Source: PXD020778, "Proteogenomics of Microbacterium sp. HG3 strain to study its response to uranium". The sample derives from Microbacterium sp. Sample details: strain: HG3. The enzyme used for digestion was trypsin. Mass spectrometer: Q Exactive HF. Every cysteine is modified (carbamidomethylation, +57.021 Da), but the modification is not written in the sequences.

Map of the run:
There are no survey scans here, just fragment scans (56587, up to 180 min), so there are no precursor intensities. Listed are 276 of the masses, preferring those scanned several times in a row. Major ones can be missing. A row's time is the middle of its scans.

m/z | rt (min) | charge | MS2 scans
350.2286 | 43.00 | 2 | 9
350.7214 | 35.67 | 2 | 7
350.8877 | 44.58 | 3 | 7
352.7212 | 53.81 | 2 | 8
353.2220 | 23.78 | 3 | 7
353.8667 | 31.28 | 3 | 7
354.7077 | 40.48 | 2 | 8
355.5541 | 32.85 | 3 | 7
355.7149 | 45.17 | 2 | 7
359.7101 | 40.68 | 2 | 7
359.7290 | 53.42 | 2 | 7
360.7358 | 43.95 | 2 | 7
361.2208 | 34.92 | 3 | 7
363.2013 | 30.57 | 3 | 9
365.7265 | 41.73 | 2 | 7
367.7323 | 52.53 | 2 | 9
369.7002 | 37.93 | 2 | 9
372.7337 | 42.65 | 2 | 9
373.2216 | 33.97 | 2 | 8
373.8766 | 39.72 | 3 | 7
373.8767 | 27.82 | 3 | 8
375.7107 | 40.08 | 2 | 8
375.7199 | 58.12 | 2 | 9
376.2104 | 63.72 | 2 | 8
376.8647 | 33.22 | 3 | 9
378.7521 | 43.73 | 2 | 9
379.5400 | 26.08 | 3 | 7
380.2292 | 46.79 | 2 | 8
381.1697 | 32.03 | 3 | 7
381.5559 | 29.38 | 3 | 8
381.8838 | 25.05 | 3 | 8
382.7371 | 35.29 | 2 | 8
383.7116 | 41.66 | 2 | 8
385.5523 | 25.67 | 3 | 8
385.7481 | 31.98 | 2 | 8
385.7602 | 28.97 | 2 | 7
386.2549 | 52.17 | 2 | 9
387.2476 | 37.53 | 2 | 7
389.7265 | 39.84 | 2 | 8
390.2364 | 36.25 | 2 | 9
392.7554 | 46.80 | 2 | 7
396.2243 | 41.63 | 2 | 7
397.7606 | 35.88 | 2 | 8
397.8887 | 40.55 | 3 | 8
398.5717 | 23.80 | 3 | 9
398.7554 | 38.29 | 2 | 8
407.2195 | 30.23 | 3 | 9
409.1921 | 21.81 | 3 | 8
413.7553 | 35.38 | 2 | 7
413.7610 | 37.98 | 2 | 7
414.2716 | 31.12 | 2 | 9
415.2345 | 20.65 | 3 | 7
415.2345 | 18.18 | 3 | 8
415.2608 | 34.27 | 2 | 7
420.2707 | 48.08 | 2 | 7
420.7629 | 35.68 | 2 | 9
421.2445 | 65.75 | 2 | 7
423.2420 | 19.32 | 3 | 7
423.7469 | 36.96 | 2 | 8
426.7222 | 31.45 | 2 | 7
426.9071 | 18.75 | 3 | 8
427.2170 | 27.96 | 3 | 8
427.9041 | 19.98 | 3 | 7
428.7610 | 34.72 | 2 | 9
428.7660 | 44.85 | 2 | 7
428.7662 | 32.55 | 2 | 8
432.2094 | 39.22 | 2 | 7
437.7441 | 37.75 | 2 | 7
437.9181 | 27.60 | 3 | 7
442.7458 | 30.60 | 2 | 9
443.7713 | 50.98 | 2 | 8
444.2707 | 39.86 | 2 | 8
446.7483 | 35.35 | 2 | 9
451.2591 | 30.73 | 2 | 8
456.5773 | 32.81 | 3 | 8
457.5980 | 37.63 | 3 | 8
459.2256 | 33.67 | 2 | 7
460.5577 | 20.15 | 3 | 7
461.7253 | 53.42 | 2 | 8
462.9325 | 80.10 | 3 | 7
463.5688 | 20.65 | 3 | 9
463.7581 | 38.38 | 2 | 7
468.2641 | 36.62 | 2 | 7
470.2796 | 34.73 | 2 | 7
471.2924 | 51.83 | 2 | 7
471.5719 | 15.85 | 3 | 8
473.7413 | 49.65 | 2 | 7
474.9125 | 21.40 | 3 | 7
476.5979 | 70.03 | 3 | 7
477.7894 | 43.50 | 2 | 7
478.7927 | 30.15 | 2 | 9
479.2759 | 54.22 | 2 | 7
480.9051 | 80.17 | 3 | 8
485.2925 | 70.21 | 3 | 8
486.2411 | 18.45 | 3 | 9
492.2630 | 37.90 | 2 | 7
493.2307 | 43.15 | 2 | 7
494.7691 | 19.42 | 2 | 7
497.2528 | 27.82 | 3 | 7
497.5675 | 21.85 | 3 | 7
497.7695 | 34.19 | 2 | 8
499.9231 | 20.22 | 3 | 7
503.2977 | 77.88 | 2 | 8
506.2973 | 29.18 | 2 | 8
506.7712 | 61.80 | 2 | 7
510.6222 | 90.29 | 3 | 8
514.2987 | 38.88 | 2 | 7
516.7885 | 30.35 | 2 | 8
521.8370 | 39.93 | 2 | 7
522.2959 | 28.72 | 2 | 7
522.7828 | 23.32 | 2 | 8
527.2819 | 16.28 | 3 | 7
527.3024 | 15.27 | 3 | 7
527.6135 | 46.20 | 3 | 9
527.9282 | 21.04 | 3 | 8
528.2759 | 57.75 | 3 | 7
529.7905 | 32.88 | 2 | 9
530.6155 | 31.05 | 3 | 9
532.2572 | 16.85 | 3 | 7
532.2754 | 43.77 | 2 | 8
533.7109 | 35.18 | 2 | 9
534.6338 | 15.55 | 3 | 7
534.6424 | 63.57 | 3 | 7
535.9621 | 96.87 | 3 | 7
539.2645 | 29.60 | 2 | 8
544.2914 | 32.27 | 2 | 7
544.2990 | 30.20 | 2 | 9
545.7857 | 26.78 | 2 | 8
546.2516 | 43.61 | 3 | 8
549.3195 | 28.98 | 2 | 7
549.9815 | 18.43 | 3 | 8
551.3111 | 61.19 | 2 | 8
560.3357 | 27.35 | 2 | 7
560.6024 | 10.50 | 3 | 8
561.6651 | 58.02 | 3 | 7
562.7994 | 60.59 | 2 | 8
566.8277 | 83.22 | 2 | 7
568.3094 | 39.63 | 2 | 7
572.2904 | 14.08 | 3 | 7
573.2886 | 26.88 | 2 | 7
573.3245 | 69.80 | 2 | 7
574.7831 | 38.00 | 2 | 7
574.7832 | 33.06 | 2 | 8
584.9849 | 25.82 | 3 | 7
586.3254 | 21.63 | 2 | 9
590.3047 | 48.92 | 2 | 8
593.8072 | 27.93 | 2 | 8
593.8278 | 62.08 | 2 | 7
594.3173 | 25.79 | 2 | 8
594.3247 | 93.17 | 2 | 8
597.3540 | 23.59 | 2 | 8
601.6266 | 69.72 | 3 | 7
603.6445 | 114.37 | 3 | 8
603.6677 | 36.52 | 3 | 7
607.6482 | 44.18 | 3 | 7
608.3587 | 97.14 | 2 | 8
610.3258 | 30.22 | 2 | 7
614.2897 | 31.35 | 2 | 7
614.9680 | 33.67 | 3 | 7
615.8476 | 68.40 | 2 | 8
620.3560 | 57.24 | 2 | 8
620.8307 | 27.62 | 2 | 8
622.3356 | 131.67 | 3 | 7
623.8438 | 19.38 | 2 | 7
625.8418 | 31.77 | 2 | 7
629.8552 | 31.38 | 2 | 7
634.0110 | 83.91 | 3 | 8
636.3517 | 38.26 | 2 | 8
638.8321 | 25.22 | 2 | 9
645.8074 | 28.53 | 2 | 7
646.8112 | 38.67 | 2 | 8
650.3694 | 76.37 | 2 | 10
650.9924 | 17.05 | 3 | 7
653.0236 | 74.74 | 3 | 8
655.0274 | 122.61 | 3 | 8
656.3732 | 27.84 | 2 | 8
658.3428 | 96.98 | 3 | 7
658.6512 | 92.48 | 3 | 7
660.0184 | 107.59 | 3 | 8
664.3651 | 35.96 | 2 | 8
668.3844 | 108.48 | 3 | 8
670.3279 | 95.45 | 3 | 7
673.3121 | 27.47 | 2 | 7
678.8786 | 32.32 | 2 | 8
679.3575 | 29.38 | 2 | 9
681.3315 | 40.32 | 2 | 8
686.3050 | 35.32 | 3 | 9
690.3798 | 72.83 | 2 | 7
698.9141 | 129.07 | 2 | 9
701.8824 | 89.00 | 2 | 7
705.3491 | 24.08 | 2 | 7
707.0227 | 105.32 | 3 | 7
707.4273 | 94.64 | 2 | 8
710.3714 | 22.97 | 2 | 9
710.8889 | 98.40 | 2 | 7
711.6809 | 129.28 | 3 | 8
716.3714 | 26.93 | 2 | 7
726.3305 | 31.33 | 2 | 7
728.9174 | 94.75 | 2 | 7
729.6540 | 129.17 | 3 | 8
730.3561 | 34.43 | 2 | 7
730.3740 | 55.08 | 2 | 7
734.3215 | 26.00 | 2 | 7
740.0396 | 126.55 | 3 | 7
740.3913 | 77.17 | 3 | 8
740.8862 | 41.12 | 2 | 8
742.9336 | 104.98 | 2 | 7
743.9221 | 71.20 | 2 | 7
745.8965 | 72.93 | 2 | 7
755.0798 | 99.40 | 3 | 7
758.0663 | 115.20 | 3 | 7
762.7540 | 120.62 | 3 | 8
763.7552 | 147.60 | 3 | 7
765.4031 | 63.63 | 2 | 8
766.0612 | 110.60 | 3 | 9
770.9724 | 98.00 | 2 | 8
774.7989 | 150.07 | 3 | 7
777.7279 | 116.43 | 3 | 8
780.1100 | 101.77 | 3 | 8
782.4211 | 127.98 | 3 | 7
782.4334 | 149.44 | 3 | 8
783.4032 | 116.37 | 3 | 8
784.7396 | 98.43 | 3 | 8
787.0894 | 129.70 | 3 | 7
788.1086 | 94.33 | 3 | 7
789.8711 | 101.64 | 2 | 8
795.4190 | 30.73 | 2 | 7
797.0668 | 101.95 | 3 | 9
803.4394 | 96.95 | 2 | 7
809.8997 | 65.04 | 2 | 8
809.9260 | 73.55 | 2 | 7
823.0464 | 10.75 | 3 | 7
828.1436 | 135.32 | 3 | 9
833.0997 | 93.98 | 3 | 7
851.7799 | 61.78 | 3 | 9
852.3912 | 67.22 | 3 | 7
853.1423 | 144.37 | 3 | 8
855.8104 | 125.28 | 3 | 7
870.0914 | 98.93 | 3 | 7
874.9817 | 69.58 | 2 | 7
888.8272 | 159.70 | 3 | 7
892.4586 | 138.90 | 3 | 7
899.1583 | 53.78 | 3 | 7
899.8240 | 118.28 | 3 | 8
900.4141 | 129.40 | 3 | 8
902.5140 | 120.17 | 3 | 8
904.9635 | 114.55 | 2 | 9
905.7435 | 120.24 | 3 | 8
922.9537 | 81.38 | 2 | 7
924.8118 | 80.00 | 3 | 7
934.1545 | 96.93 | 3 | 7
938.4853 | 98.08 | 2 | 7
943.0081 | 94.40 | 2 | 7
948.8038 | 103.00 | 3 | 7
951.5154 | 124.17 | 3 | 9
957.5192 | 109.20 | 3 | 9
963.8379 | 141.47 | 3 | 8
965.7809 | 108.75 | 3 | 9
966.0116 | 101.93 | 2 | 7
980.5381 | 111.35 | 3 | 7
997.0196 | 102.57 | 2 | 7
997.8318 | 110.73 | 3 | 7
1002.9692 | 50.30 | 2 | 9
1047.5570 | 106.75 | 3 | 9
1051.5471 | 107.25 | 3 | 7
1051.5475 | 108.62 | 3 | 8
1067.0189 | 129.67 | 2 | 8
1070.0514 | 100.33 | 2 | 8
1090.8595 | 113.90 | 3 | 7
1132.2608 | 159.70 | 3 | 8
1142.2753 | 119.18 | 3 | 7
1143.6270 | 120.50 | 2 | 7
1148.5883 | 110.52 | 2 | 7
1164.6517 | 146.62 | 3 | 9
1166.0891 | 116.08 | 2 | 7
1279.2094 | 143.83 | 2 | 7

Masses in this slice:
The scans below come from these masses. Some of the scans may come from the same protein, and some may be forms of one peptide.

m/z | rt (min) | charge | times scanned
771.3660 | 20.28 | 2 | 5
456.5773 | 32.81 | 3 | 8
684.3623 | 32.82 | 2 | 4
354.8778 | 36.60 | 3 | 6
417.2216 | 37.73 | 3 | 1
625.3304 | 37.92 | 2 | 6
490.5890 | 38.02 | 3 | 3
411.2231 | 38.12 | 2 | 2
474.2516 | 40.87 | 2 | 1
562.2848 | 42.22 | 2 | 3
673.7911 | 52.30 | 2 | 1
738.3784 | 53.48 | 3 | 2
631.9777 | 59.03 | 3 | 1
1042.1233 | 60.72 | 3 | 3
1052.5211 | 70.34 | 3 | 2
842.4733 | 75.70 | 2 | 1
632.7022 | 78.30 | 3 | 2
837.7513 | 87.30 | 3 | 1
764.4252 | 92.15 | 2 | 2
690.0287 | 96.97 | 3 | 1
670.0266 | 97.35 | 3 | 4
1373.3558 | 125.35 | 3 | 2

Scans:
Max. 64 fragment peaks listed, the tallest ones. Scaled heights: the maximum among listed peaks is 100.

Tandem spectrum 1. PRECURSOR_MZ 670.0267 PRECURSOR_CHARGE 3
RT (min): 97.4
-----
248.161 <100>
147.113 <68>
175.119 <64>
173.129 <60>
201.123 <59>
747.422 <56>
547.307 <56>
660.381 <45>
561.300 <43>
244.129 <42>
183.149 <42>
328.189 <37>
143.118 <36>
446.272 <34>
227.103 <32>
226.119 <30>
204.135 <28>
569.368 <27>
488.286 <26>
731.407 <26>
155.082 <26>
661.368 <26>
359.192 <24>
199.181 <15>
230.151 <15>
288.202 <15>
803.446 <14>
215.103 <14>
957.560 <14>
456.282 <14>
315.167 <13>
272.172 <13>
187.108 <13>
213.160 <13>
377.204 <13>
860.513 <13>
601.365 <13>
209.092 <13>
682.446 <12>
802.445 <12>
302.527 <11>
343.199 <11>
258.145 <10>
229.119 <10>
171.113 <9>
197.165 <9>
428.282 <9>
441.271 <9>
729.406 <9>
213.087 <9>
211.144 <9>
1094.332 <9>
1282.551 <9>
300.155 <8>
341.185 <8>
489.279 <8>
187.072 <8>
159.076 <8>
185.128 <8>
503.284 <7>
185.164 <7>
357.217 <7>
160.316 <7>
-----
Leading candidate: unassigned

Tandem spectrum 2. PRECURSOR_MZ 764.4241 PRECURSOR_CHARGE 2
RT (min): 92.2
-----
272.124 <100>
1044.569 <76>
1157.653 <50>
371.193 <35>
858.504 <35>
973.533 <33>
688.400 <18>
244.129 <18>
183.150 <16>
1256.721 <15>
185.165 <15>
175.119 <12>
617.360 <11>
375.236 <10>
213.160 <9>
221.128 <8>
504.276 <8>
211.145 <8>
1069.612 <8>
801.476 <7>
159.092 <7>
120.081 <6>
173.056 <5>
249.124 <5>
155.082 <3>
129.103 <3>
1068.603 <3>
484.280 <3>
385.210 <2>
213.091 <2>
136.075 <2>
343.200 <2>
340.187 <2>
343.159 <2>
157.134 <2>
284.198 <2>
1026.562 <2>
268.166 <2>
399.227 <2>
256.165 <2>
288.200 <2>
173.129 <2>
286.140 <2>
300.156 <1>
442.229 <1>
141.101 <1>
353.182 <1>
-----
Leading candidate: DGVVLADGLAIESLR
Assignment confidence: 50%
Other candidates: DGVVIADGLAIESLR (confidence 50%)
The sequence fits with Ile and with Leu.
Source protein: Translation initiation factor IF-2 (infB, A0AAJ5SH03, Microbacterium maritypicum)
What each peak is for the leading candidate: 175.119: y(1), 288.200: y(2), 375.236: y(3), 504.276: y(4), 617.360: y(5), 688.400: y(6), 801.476: y(7), 858.504: y(8), 973.533: y(9), 1044.569: y(10), 1157.653: y(11), 1256.721: y(12), 173.056: b(2), 272.124: b(3), 371.193: b(4), 484.280: b(5), 1026.562: y(10)-H2O, 353.182: b(4)-H2O, 244.129: a(3), 343.200: a(4), 185.165: internal VL-CO, 213.160: internal VL, 256.165: internal GVV, 284.198: internal VLA, 286.140: internal DGL, 300.156: internal LAD, 399.227: internal VLAD

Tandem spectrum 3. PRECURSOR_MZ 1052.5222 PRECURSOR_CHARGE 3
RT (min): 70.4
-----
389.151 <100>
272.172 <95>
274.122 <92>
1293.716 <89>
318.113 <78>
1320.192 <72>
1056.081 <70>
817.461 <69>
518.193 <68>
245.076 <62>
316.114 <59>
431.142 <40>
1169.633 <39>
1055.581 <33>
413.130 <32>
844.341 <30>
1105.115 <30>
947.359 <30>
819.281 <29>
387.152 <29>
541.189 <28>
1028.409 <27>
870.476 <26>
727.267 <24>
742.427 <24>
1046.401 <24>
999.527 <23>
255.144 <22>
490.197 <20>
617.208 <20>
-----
Leading candidate: AMADENGEQ[Deamidated]VLEAYPSRPVQVQGLNSVPR
Assignment confidence: 50%
Other candidates: AMADEN[Deamidated]GEQVLEAYPSRPVQVQGLNSVPR (confidence 30%); something else (confidence 20%)
The peaks do not settle the modification site.
Source protein: Translation initiation factor IF-2 (infB, A0AAJ5SH03, Microbacterium maritypicum)
What each peak is for the leading candidate: 272.172: y(2), 742.427: y(7), 870.476: y(8), 1293.716: y(12), 817.461: y(15)²⁺, 1055.581: y(19)²⁺, 1105.115: y(20)²⁺, 1169.633: y(21)²⁺, 274.122: b(3), 389.151: b(4), 518.193: b(5), 947.359: b(9), 1046.401: b(10), 255.144: y(2)-NH3, 1028.409: b(10)-H2O, 490.197: a(5), 245.076: internal DE, 316.114: internal ADE, 318.113: internal MAD, 1056.081: y(19)²⁺ 13C

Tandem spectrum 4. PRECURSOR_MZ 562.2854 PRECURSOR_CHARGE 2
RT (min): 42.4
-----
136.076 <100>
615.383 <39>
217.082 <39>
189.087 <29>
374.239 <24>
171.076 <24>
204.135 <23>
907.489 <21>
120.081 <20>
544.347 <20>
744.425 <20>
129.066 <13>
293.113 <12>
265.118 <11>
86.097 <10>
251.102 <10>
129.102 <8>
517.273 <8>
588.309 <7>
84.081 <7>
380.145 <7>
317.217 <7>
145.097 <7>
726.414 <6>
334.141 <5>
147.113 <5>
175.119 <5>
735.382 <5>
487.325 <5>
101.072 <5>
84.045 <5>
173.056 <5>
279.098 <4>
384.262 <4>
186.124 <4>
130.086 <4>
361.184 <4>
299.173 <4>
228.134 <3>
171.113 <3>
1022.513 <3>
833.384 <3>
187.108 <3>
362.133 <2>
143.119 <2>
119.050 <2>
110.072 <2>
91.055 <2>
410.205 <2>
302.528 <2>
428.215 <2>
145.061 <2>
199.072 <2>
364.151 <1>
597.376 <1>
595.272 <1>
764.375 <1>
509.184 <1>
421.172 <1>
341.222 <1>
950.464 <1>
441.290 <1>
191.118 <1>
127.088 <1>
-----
Leading candidate: TDYEAGIGLGK
Assignment confidence: 99%
Source protein: Translation initiation factor IF-2 (infB, A0AAJ5SH03, Microbacterium maritypicum)
What each peak is: 147.113: y(1), 204.135: y(2), 317.217: y(3), 374.239: y(4), 487.325: y(5), 544.347: y(6), 615.383: y(7), 744.425: y(8), 907.489: y(9), 1022.513: y(10), 217.082: b(2), 380.145: b(3), 509.184: b(4), 129.102: y(1)-H2O, 130.086: y(1)-NH3, 186.124: y(2)-H2O, 187.108: y(2)-NH3, 726.414: y(8)-H2O, 199.072: b(2)-H2O, 362.133: b(3)-H2O, 189.087: a(2), 101.072: internal AG-CO, 129.066: internal AG, 143.119: internal GI-CO, 171.113: internal GI, 228.134: internal GIG, 251.102: internal DY-CO, 265.118: internal YE-CO, 279.098: internal DY, 293.113: internal YE, 299.173: internal AGIG, 364.151: internal YEA, 421.172: internal YEAG, 84.045: immonium E-H2O, 84.081: immonium K-NH3, 86.097: immonium L/I, 136.076: immonium Y

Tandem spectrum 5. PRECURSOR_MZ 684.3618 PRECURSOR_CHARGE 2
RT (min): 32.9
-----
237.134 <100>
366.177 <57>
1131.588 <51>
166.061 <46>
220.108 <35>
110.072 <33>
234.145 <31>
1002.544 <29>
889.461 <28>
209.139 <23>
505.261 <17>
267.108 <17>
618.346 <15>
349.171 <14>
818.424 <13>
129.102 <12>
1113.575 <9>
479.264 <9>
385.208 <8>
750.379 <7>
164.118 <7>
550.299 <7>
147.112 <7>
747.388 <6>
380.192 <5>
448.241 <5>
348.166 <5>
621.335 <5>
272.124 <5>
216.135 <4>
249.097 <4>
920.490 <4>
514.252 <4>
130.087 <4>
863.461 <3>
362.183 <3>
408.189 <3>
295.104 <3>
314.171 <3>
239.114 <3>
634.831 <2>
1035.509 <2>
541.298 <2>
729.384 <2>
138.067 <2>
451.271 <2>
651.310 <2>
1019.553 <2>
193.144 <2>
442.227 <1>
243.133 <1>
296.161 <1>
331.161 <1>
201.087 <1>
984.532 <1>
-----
Leading candidate: VHEIAAELGVDSK
Assignment confidence: 99%
Source protein: Translation initiation factor IF-2 (infB, A0AAJ5SH03, Microbacterium maritypicum)
What each peak is: 147.112: y(1), 234.145: y(2), 349.171: y(3), 448.241: y(4), 505.261: y(5), 618.346: y(6), 747.388: y(7), 818.424: y(8), 889.461: y(9), 1002.544: y(10), 1131.588: y(11), 634.831: y(12)²⁺, 237.134: b(2), 366.177: b(3), 479.264: b(4), 550.299: b(5), 621.335: b(6), 750.379: b(7), 863.461: b(8), 920.490: b(9), 1019.553: b(10), 129.102: y(1)-H2O, 130.087: y(1)-NH3, 216.135: y(2)-H2O, 331.161: y(3)-H2O, 729.384: y(7)-H2O, 984.532: y(10)-H2O, 1113.575: y(11)-H2O, 348.166: b(3)-H2O, 209.139: a(2), 201.087: internal AE, 239.114: internal HE-CO, 243.133: internal EI, 249.097: internal HE-H2O, 267.108: internal HE, 272.124: internal AAE, 296.161: internal EIA-H2O, 314.171: internal EIA, 362.183: internal HEI-H2O, 380.192: internal HEI, 385.208: internal EIAA, 110.072: immonium H

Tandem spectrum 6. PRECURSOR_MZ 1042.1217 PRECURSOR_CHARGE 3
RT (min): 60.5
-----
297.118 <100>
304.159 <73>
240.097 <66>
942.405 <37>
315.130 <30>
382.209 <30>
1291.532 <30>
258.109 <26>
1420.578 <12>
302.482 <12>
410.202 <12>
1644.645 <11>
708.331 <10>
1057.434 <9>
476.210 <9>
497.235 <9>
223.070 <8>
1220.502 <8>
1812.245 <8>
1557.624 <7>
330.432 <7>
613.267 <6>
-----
Leading candidate: EQGLSGTAFSPYELSHEAYDNTNHGDER
Assignment confidence: 90%
Source protein: FAD-dependent oxidoreductase (NMQ05_14310, A0ACD4B479, Microbacterium maritypicum)
What each peak is: 304.159: y(2), 476.210: y(4), 613.267: y(5), 942.405: y(8), 1057.434: y(9), 1220.502: y(10), 1291.532: y(11), 1420.578: y(12), 1557.624: y(13), 1644.645: y(14), 258.109: b(2), 315.130: b(3), 240.097: b(2)-H2O, 297.118: b(3)-H2O, 410.202: b(4)-H2O, 497.235: b(5)-H2O

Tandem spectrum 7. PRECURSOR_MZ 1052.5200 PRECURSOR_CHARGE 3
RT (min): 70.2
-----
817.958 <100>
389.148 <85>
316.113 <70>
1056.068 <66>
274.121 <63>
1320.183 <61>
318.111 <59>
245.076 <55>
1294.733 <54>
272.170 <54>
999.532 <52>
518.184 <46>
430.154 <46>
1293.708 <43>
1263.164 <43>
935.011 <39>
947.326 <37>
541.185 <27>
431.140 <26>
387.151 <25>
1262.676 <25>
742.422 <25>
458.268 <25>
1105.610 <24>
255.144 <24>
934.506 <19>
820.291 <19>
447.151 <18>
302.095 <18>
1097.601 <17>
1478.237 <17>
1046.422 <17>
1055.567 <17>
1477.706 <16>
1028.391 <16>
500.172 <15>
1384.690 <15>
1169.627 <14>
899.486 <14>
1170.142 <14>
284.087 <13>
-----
Leading candidate: AMADENGEQVLEAYPSRPVQVQ[Deamidated]GLNSVPR
Assignment confidence: 45%
Other candidates: AMADENGEQVLEAYPSRPVQ[Deamidated]VQGLNSVPR (confidence 40%); something else (confidence 15%)
The peaks do not settle the modification site.
Source protein: Translation initiation factor IF-2 (infB, A0AAJ5SH03, Microbacterium maritypicum)
What each peak is for the leading candidate: 272.170: y(2), 458.268: y(4), 742.422: y(7), 1294.733: y(12), 817.958: y(15)²⁺, 899.486: y(16)²⁺, 935.011: y(17)²⁺, 999.532: y(18)²⁺, 1056.068: y(19)²⁺, 1105.610: y(20)²⁺, 1169.627: y(21)²⁺, 1262.676: y(23)²⁺, 274.121: b(3), 389.148: b(4), 518.184: b(5), 255.144: y(2)-NH3, 500.172: b(5)-H2O, 1028.391: b(10)-NH3, 245.076: internal DE, 316.113: internal ADE, 318.111: internal MAD, 430.154: internal ADEN

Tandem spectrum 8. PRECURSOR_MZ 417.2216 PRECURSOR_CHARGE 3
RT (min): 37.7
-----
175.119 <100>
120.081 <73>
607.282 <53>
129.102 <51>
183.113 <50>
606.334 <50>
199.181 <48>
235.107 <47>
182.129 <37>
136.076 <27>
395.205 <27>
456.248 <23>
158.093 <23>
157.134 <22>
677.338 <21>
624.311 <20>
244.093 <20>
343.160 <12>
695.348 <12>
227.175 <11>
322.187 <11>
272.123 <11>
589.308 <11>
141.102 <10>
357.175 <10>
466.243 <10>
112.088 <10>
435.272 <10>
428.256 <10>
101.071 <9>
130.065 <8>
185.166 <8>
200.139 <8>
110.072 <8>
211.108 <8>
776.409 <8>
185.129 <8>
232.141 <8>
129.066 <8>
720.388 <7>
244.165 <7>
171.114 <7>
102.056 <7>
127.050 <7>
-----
Leading candidate: VGDAIVAGTAYGR
Assignment confidence: 99%
Source protein: Translation initiation factor IF-2 (infB, A0AAJ5SH03, Microbacterium maritypicum)
What each peak is: 175.119: y(1), 232.141: y(2), 395.205: y(3), 466.243: y(4), 624.311: y(6), 695.348: y(7), 272.123: b(3), 343.160: b(4), 456.248: b(5), 158.093: y(1)-NH3, 607.282: y(6)-NH3, 677.338: y(7)-H2O, 776.409: y(8)-H2O, 129.102: a(2), 101.071: internal AG-CO, 129.066: internal AG, 157.134: internal AI-CO, 171.114: internal VA, 185.129: internal AI, 235.107: internal AY, 244.093: internal GDA, 357.175: internal GDAI, 112.088: immonium R-NH3, 136.076: immonium Y

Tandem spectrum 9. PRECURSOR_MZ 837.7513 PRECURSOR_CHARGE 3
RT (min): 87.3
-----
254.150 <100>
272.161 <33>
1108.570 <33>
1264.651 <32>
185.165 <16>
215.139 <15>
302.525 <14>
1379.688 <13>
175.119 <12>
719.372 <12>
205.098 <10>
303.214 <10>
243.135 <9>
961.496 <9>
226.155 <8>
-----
Leading candidate: GTLVGFVSDANADGVFELSAEERK
Assignment confidence: 90%
Source protein: FAD-dependent oxidoreductase (NMQ05_14310, A0ACD4B479, Microbacterium maritypicum)
What each peak is: 303.214: y(2), 719.372: y(6), 961.496: y(8), 1108.570: y(9), 1264.651: y(11), 1379.688: y(12), 272.161: b(3), 254.150: b(3)-H2O, 205.098: internal GF, 215.139: internal TL, 243.135: internal EL

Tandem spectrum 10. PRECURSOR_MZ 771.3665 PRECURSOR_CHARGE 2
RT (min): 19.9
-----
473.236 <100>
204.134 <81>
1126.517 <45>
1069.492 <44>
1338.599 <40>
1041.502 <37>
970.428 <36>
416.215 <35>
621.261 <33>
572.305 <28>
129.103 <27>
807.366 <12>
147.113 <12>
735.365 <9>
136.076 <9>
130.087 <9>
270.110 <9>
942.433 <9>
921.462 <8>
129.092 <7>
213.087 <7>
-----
Leading candidate: YREGDSVYVGPDGK
Assignment confidence: 99%
Source protein: FAD-dependent oxidoreductase (NMQ05_14310, A0ACD4B479, Microbacterium maritypicum)
What each peak is: 147.113: y(1), 204.134: y(2), 416.215: y(4), 473.236: y(5), 572.305: y(6), 735.365: y(7), 921.462: y(9), 621.261: b(5), 807.366: b(7), 970.428: b(8), 1069.492: b(9), 1126.517: b(10), 1338.599: b(12), 129.103: y(1)-H2O, 130.087: y(1)-NH3, 942.433: a(8), 1041.502: a(9), 213.087: internal PD, 270.110: internal GPD, 136.076: immonium Y

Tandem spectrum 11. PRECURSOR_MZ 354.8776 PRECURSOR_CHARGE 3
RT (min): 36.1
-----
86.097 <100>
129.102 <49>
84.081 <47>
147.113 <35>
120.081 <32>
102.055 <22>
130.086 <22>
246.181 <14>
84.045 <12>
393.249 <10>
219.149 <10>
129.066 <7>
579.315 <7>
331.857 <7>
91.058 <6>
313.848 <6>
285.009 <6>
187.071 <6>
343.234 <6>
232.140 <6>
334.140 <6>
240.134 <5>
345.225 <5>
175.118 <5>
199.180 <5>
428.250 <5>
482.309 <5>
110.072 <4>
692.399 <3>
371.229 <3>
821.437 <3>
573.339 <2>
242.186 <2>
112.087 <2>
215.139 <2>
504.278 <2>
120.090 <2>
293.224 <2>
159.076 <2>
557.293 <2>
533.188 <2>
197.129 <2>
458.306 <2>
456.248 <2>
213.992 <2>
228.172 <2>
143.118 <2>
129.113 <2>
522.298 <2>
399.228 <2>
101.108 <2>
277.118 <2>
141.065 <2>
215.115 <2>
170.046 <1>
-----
Leading candidate: LKELGEFVK
Assignment confidence: 99%
Source protein: Translation initiation factor IF-2 (infB, A0AAJ5SH03, Microbacterium maritypicum)
What each peak is: 147.113: y(1), 246.181: y(2), 393.249: y(3), 197.129: y(3)²⁺, 579.315: y(5), 692.399: y(6), 821.437: y(7), 242.186: b(2), 371.229: b(3), 129.102: y(1)-H2O, 130.086: y(1)-NH3, 228.172: y(2)-H2O, 504.278: y(4)-H2O, 343.234: a(3), 159.076: internal GE-CO, 187.071: internal GE, 277.118: internal EF, 334.140: internal GEF, 428.250: internal KELG, 84.045: immonium E-H2O, 84.081: immonium K-NH3, 86.097: immonium L/I, 101.108: immonium K, 102.055: immonium E, 120.081: immonium F

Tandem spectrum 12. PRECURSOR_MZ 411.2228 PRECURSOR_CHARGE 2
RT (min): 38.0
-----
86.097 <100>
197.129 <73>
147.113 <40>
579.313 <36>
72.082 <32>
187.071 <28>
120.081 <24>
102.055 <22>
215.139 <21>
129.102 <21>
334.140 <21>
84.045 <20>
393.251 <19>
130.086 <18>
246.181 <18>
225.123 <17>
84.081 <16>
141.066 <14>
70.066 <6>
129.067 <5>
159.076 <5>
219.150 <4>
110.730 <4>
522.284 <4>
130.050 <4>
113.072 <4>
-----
Against scan 11, the neutral mass is about 241.18 Da lighter. Recurring here: scan 11's y(1), y(2), y(3) and y(5).
Leading candidate: ELGEFVK
Assignment confidence: 99%
Source protein: Translation initiation factor IF-2 (infB, A0AAJ5SH03, Microbacterium maritypicum)
What each peak is: 147.113: y(1), 246.181: y(2), 393.251: y(3), 579.313: y(5), 129.102: y(1)-H2O, 130.086: y(1)-NH3, 225.123: b(2)-H2O, 102.055: a(1), 215.139: a(2), 159.076: internal GE-CO, 187.071: internal GE, 334.140: internal GEF, 72.082: immonium V, 84.045: immonium E-H2O, 84.081: immonium K-NH3, 86.097: immonium L/I, 120.081: immonium F

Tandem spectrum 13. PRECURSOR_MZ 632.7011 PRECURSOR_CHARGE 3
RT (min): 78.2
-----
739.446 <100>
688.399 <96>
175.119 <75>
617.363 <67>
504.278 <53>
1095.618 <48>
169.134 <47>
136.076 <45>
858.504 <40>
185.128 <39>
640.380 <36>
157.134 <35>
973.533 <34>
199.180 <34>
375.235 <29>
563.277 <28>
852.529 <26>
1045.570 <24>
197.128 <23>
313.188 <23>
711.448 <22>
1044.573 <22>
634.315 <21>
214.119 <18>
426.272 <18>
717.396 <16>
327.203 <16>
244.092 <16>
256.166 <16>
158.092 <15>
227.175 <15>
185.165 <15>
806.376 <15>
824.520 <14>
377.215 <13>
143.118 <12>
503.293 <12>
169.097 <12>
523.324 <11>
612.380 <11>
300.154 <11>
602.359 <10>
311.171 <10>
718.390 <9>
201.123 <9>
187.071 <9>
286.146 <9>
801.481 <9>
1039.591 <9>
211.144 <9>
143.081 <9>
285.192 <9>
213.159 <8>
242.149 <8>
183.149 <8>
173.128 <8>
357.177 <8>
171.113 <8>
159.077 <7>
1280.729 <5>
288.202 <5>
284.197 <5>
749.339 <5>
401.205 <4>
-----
Leading candidate: VIRDGVVLADGLAIESLR
Assignment confidence: 50%
Other candidates: VIRDGVVIADGLAIESLR (confidence 50%)
The sequence fits with Ile and with Leu.
Source protein: Translation initiation factor IF-2 (infB, A0AAJ5SH03, Microbacterium maritypicum)
What each peak is for the leading candidate: 175.119: y(1), 288.202: y(2), 375.235: y(3), 504.278: y(4), 617.363: y(5), 688.399: y(6), 801.481: y(7), 858.504: y(8), 973.533: y(9), 1044.573: y(10), 213.159: b(2), 640.380: b(6), 739.446: b(7), 852.529: b(8), 1095.618: b(11), 158.092: y(1)-NH3, 185.165: a(2), 612.380: a(6), 711.448: a(7), 143.118: internal GL-CO, 157.134: internal LA-CO, 159.077: internal AD-CO, 171.113: internal GL, 173.128: internal SL-CO, 185.128: internal LA, 187.071: internal AD, 201.123: internal SL, 242.149: internal GLA, 244.092: internal ADG, 256.166: internal GVV, 284.197: internal VLA, 300.154: internal LAD, 357.177: internal LADG, 401.205: internal AIES, 1045.570: y(10) 13C

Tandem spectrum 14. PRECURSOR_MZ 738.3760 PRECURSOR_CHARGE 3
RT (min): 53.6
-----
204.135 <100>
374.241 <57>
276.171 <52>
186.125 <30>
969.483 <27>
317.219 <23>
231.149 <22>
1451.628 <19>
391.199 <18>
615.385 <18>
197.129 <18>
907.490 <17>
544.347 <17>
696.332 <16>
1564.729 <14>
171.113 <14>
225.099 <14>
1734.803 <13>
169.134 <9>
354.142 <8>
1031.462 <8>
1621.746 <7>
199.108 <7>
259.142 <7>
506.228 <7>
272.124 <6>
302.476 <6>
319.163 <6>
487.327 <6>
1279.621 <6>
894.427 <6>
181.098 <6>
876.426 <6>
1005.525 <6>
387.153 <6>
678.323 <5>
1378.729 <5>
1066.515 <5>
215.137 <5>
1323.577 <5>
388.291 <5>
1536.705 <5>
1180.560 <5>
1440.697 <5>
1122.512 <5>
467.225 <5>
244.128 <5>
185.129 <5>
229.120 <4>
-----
Relative to scan 4, the neutral mass is about 1089.55 Da heavier. Shared peaks include that scan's y(2), y(3), y(4), y(5), y(6), y(7) and y(9).
Leading candidate: FKDDVTEVRTDYEAGIGLGK
Assignment confidence: 99%
Source protein: Translation initiation factor IF-2 (infB, A0AAJ5SH03, Microbacterium maritypicum)
What each peak is: 204.135: y(2), 317.219: y(3), 374.241: y(4), 487.327: y(5), 544.347: y(6), 615.385: y(7), 907.490: y(9), 1378.729: y(13), 969.483: y(18)²⁺, 276.171: b(2), 391.199: b(3), 506.228: b(4), 186.125: y(2)-H2O, 259.142: b(2)-NH3, 171.113: internal GI, 229.120: internal EV, 244.128: internal KD

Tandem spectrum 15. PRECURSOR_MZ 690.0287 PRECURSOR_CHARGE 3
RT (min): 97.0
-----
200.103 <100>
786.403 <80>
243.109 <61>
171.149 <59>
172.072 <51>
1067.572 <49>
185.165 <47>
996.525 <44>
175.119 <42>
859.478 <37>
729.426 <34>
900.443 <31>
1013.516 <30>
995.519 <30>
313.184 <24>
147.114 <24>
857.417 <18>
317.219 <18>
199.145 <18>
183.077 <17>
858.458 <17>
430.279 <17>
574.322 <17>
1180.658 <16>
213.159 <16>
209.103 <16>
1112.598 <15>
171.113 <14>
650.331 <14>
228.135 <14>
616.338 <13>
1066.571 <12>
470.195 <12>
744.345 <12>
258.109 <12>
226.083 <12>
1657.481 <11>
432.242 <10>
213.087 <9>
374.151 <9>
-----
Leading candidate: NGAMLGEAIVVLNPDAADGLK
Assignment confidence: 99%
What each peak is: 147.114: y(1), 317.219: y(3), 432.242: y(4), 574.322: y(6), 786.403: y(8), 900.443: y(9), 1013.516: y(10), 1112.598: y(11), 172.072: b(2), 243.109: b(3), 374.151: b(4), 744.345: b(8), 857.417: b(9), 995.519: y(10)-H2O, 226.083: b(3)-NH3, 258.109: internal GEA

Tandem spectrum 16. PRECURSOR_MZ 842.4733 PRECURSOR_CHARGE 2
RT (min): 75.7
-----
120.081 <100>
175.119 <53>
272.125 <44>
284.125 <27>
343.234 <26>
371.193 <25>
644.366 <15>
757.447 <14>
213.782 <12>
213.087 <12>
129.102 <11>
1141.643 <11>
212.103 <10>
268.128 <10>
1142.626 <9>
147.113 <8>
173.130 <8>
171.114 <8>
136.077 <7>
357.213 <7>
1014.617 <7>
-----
Leading candidate: DGVVLADGLAIESLRR
Assignment confidence: 45%
Other candidates: DGVVIADGLAIESLRR (confidence 45%)
The sequence fits with Ile and with Leu.
Source protein: Translation initiation factor IF-2 (infB, A0AAJ5SH03, Microbacterium maritypicum)
What each peak is for the leading candidate: 175.119: y(1), 1014.617: y(9), 272.125: b(3), 371.193: b(4)

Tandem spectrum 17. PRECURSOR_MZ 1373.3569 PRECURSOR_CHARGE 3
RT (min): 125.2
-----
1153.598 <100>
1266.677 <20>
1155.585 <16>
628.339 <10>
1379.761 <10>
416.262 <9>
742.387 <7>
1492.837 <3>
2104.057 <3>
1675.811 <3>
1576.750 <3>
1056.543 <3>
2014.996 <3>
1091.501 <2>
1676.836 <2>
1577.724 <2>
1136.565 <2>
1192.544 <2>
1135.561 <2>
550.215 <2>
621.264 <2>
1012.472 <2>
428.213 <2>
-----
Leading candidate: unassigned
Some peaks fit a peptide that may have been co-isolated: KNDLDEAGTFTVDGLVADAAVGDYDALLLPGGTVNPDQLR (3+, m/z 1372.69): 416.262: y(3), 628.339: y(5), 742.387: y(6), 1056.543: y(10), 1091.501: b(10), 1153.598: y(11), 1192.544: b(11), 1266.677: y(12), 1379.761: y(13), 1576.750: b(15), 1675.811: b(16)

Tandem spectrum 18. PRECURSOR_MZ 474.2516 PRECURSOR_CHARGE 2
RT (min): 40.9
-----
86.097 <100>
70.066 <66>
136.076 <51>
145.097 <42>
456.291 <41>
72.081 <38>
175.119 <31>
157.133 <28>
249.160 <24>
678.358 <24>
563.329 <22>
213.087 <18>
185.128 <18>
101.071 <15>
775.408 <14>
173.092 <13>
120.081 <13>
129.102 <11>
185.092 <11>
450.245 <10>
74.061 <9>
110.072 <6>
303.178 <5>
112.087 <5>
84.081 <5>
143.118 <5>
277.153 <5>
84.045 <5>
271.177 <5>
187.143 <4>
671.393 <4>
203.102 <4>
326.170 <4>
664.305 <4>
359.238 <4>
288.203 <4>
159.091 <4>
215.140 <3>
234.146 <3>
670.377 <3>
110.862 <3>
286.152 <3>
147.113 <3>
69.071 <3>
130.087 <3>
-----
Leading candidate: TAPDLFQR
Assignment confidence: 99%
What each peak is: 175.119: y(1), 303.178: y(2), 450.245: y(3), 563.329: y(4), 678.358: y(5), 775.408: y(6), 173.092: b(2), 286.152: y(2)-NH3, 74.061: a(1), 145.097: a(2), 185.092: internal PD-CO, 213.087: internal PD, 326.170: internal PDL, 70.066: immonium P, 84.045: immonium Q-NH3, 86.097: immonium L/I, 101.071: immonium Q, 112.087: immonium R-NH3, 120.081: immonium F

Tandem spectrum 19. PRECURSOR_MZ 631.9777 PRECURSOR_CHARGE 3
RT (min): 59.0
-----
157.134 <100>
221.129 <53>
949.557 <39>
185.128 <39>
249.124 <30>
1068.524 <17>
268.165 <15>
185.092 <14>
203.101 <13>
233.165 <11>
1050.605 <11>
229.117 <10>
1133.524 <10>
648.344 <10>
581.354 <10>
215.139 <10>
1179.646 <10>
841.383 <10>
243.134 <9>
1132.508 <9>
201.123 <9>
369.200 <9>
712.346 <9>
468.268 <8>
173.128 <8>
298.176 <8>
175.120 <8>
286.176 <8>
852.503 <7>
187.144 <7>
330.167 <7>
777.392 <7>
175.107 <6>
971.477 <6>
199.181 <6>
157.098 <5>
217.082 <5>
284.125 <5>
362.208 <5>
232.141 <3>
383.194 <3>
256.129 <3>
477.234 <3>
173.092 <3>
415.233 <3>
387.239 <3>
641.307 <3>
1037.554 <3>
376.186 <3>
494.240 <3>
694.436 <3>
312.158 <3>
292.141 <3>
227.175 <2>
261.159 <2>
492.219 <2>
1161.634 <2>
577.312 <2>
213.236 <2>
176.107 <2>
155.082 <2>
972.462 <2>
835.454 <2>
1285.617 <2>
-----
Leading candidate: AITFIDTPGHEAFTAM[Oxidation]R
Assignment confidence: 99%
Source protein: Translation initiation factor IF-2 (infB, A0AAJ5SH03, Microbacterium maritypicum)
What each peak is: 175.120: y(1), 494.240: y(4), 641.307: y(5), 712.346: y(6), 841.383: y(7), 185.128: b(2), 286.176: b(3), 577.312: y(5)-CH4SO, 648.344: y(6)-CH4SO, 777.392: y(7)-CH4SO, 1068.524: y(10)-CH4SO, 268.165: b(3)-H2O, 415.233: b(4)-H2O, 157.134: a(2), 256.129: internal TPG, 292.141: internal PGH, 330.167: internal IDT, 362.208: internal ITF, 376.186: internal FID, 477.234: internal TFID, 492.219: internal PGHEA
Another precursor seems to contribute: TTIEATVETPGTILVHGR (3+, m/z 632.35): 203.101: b(2), 232.141: y(2), 369.200: y(3), 468.268: y(4), 581.354: y(5), 694.436: y(6), 852.503: y(8), 949.557: y(9), 1050.605: y(10), 1179.646: y(11)

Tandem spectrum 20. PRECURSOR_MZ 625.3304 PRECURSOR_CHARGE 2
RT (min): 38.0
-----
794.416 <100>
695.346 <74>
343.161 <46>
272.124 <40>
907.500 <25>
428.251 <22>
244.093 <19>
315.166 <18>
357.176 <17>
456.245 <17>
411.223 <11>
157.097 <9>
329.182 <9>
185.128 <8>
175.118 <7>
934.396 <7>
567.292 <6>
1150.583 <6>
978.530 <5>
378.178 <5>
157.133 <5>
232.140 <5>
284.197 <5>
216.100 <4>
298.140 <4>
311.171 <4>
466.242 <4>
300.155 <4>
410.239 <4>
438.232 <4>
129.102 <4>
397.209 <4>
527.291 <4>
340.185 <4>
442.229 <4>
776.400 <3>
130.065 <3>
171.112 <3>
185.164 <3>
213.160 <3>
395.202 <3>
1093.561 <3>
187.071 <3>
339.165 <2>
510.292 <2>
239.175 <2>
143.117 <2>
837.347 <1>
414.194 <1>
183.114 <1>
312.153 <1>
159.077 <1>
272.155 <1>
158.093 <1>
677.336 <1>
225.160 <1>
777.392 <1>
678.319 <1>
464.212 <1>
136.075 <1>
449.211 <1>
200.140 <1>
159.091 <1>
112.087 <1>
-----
Same neutral mass as scan 8, in a different charge state and at about the same time. Shared peaks include that scan's b(3), b(4), b(5), y(1), y(2), y(3), y(4) and y(7).
Leading candidate: VGDAIVAGTAYGR
Assignment confidence: 99%
Source protein: Translation initiation factor IF-2 (infB, A0AAJ5SH03, Microbacterium maritypicum)
What each peak is: 175.118: y(1), 232.140: y(2), 395.202: y(3), 466.242: y(4), 567.292: y(5), 695.346: y(7), 794.416: y(8), 907.500: y(9), 978.530: y(10), 1093.561: y(11), 1150.583: y(12), 157.097: b(2), 272.124: b(3), 343.161: b(4), 456.245: b(5), 158.093: y(1)-NH3, 378.178: y(3)-NH3, 449.211: y(4)-NH3, 677.336: y(7)-H2O, 678.319: y(7)-NH3, 776.400: y(8)-H2O, 777.392: y(8)-NH3, 438.232: b(5)-H2O, 129.102: a(2), 315.166: a(4), 428.251: a(5), 143.117: internal VA-CO, 157.133: internal AI-CO, 159.077: internal GT, 171.112: internal VA, 185.128: internal AI, 185.164: internal IV-CO, 187.071: internal DA, 213.160: internal IV, 244.093: internal GDA, 284.197: internal AIV, 300.155: internal DAI, 329.182: internal VAGT, 357.176: internal GDAI, 112.087: immonium R-NH3, 136.075: immonium Y

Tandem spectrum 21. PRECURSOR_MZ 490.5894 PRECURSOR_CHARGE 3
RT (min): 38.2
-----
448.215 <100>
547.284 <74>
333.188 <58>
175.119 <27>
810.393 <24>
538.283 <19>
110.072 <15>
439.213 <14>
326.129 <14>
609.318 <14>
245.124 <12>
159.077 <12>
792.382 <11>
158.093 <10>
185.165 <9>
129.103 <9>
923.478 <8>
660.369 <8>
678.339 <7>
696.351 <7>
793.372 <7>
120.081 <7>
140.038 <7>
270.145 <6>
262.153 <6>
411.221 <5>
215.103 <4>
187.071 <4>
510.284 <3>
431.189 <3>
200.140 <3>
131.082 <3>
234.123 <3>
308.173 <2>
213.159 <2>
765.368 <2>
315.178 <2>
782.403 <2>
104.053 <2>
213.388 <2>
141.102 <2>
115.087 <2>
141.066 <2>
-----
Leading candidate: MGHLVASNIVDASR
Assignment confidence: 99%
Source protein: FAD-dependent oxidoreductase (NMQ05_14310, A0ACD4B479, Microbacterium maritypicum)
What each peak is: 175.119: y(1), 262.153: y(2), 333.188: y(3), 448.215: y(4), 547.284: y(5), 660.369: y(6), 326.129: b(3), 439.213: b(4), 538.283: b(5), 609.318: b(6), 696.351: b(7), 810.393: b(8), 923.478: b(9), 158.093: y(1)-NH3, 245.124: y(2)-NH3, 315.178: y(3)-H2O, 431.189: y(4)-NH3, 678.339: b(7)-H2O, 792.382: b(8)-H2O, 793.372: b(8)-NH3, 411.221: a(4), 510.284: a(5), 782.403: a(8), 131.082: internal AS-CO, 141.066: internal AS-H2O, 159.077: internal AS, 185.165: internal LV-CO, 187.071: internal DA, 213.159: internal LV, 215.103: internal VD, 308.173: internal GHL, 104.053: immonium M, 110.072: immonium H

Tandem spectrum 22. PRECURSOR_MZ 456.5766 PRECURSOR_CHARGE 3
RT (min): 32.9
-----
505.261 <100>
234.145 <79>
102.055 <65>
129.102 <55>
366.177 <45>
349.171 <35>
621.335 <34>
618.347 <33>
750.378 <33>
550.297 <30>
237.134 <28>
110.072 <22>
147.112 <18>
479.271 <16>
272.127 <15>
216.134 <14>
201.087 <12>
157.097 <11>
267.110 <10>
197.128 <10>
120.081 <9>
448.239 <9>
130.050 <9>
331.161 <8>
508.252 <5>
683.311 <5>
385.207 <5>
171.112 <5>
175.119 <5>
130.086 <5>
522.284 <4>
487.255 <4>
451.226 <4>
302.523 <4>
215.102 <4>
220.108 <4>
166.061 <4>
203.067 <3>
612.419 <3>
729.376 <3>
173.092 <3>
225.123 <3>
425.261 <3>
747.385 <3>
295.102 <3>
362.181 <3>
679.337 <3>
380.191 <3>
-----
Same neutral mass as scan 5, in a different charge state and at about the same time. Recurring here: that scan's b(7), y(1), y(2), y(3), y(4), y(5), y(6) and y(7).
Leading candidate: VHEIAAELGVDSK
Assignment confidence: 99%
Source protein: Translation initiation factor IF-2 (infB, A0AAJ5SH03, Microbacterium maritypicum)
What each peak is: 147.112: y(1), 234.145: y(2), 349.171: y(3), 448.239: y(4), 505.261: y(5), 618.347: y(6), 747.385: y(7), 237.134: b(2), 366.177: b(3), 550.297: b(5), 621.335: b(6), 750.378: b(7), 129.102: y(1)-H2O, 130.086: y(1)-NH3, 216.134: y(2)-H2O, 331.161: y(3)-H2O, 487.255: y(5)-H2O, 729.376: y(7)-H2O, 157.097: internal GV, 171.112: internal LG, 173.092: internal AE-CO, 201.087: internal AE, 203.067: internal DS, 215.102: internal VD, 267.110: internal HE, 362.181: internal HEI-H2O, 380.191: internal HEI, 385.207: internal EIAA, 102.055: immonium E, 110.072: immonium H

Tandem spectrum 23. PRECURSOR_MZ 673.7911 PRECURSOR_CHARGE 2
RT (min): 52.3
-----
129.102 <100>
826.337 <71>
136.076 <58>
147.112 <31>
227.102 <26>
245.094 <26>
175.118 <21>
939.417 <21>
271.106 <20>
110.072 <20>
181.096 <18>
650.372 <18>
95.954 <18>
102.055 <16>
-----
Leading candidate: M[Oxidation]PYLSDMMNTK
Assignment confidence: 90%
What each peak is: 147.112: y(1), 826.337: y(7), 939.417: y(8), 245.094: b(2), 129.102: y(1)-H2O, 181.096: b(2)-CH4SO, 136.076: immonium Y

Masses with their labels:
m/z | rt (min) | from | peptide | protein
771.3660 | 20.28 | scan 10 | YREGDSVYVGPDGK | FAD-dependent oxidoreductase (A0ACD4B479)
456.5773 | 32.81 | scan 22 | VHEIAAELGVDSK | infB
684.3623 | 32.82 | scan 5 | VHEIAAELGVDSK | infB
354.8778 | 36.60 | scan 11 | LKELGEFVK | infB
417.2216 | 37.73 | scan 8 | VGDAIVAGTAYGR | infB
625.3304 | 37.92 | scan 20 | VGDAIVAGTAYGR | infB
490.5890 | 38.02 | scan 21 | MGHLVASNIVDASR | FAD-dependent oxidoreductase (A0ACD4B479)
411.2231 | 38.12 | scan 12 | ELGEFVK | infB
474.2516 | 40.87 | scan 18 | TAPDLFQR | -
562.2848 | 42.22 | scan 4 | TDYEAGIGLGK | infB
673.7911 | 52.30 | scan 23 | M[Oxidation]PYLSDMMNTK | -
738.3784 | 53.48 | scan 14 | FKDDVTEVRTDYEAGIGLGK | infB
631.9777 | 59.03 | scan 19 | AITFIDTPGHEAFTAM[Oxidation]R | infB
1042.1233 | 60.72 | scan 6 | EQGLSGTAFSPYELSHEAYDNTNHGDER | FAD-dependent oxidoreductase (A0ACD4B479)
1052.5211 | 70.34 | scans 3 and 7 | AMADENGEQ[Deamidated]VLEAYPSRPVQVQGLNSVPR (site uncertain) | infB
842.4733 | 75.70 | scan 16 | DGVVLADGLAIESLRR (I or L uncertain) | infB
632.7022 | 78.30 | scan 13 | VIRDGVVLADGLAIESLR (I or L uncertain) | infB
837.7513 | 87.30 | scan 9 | GTLVGFVSDANADGVFELSAEERK | FAD-dependent oxidoreductase (A0ACD4B479)
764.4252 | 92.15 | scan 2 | DGVVLADGLAIESLR (I or L uncertain) | infB
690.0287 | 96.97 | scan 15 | NGAMLGEAIVVLNPDAADGLK | -
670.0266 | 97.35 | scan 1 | unassigned | -
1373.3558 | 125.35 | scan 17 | unassigned | -

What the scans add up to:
- Scans 2, 3, 4, 5, 7, 8, 11, 12, 13, 14, 16, 19, 20 and 22: 11 peptides of Translation initiation factor IF-2 (infB, A0AAJ5SH03, Microbacterium maritypicum). These scans cover residues 7-19, 25-33, 466-482, 621-633, 636-664 and 860-898 of its 919 residues.
- Scans 6, 9, 10 and 21: 4 peptides of FAD-dependent oxidoreductase (NMQ05_14310, A0ACD4B479, Microbacterium maritypicum). These scans cover residues 83-96, 307-358 and 438-451 of its 460 residues.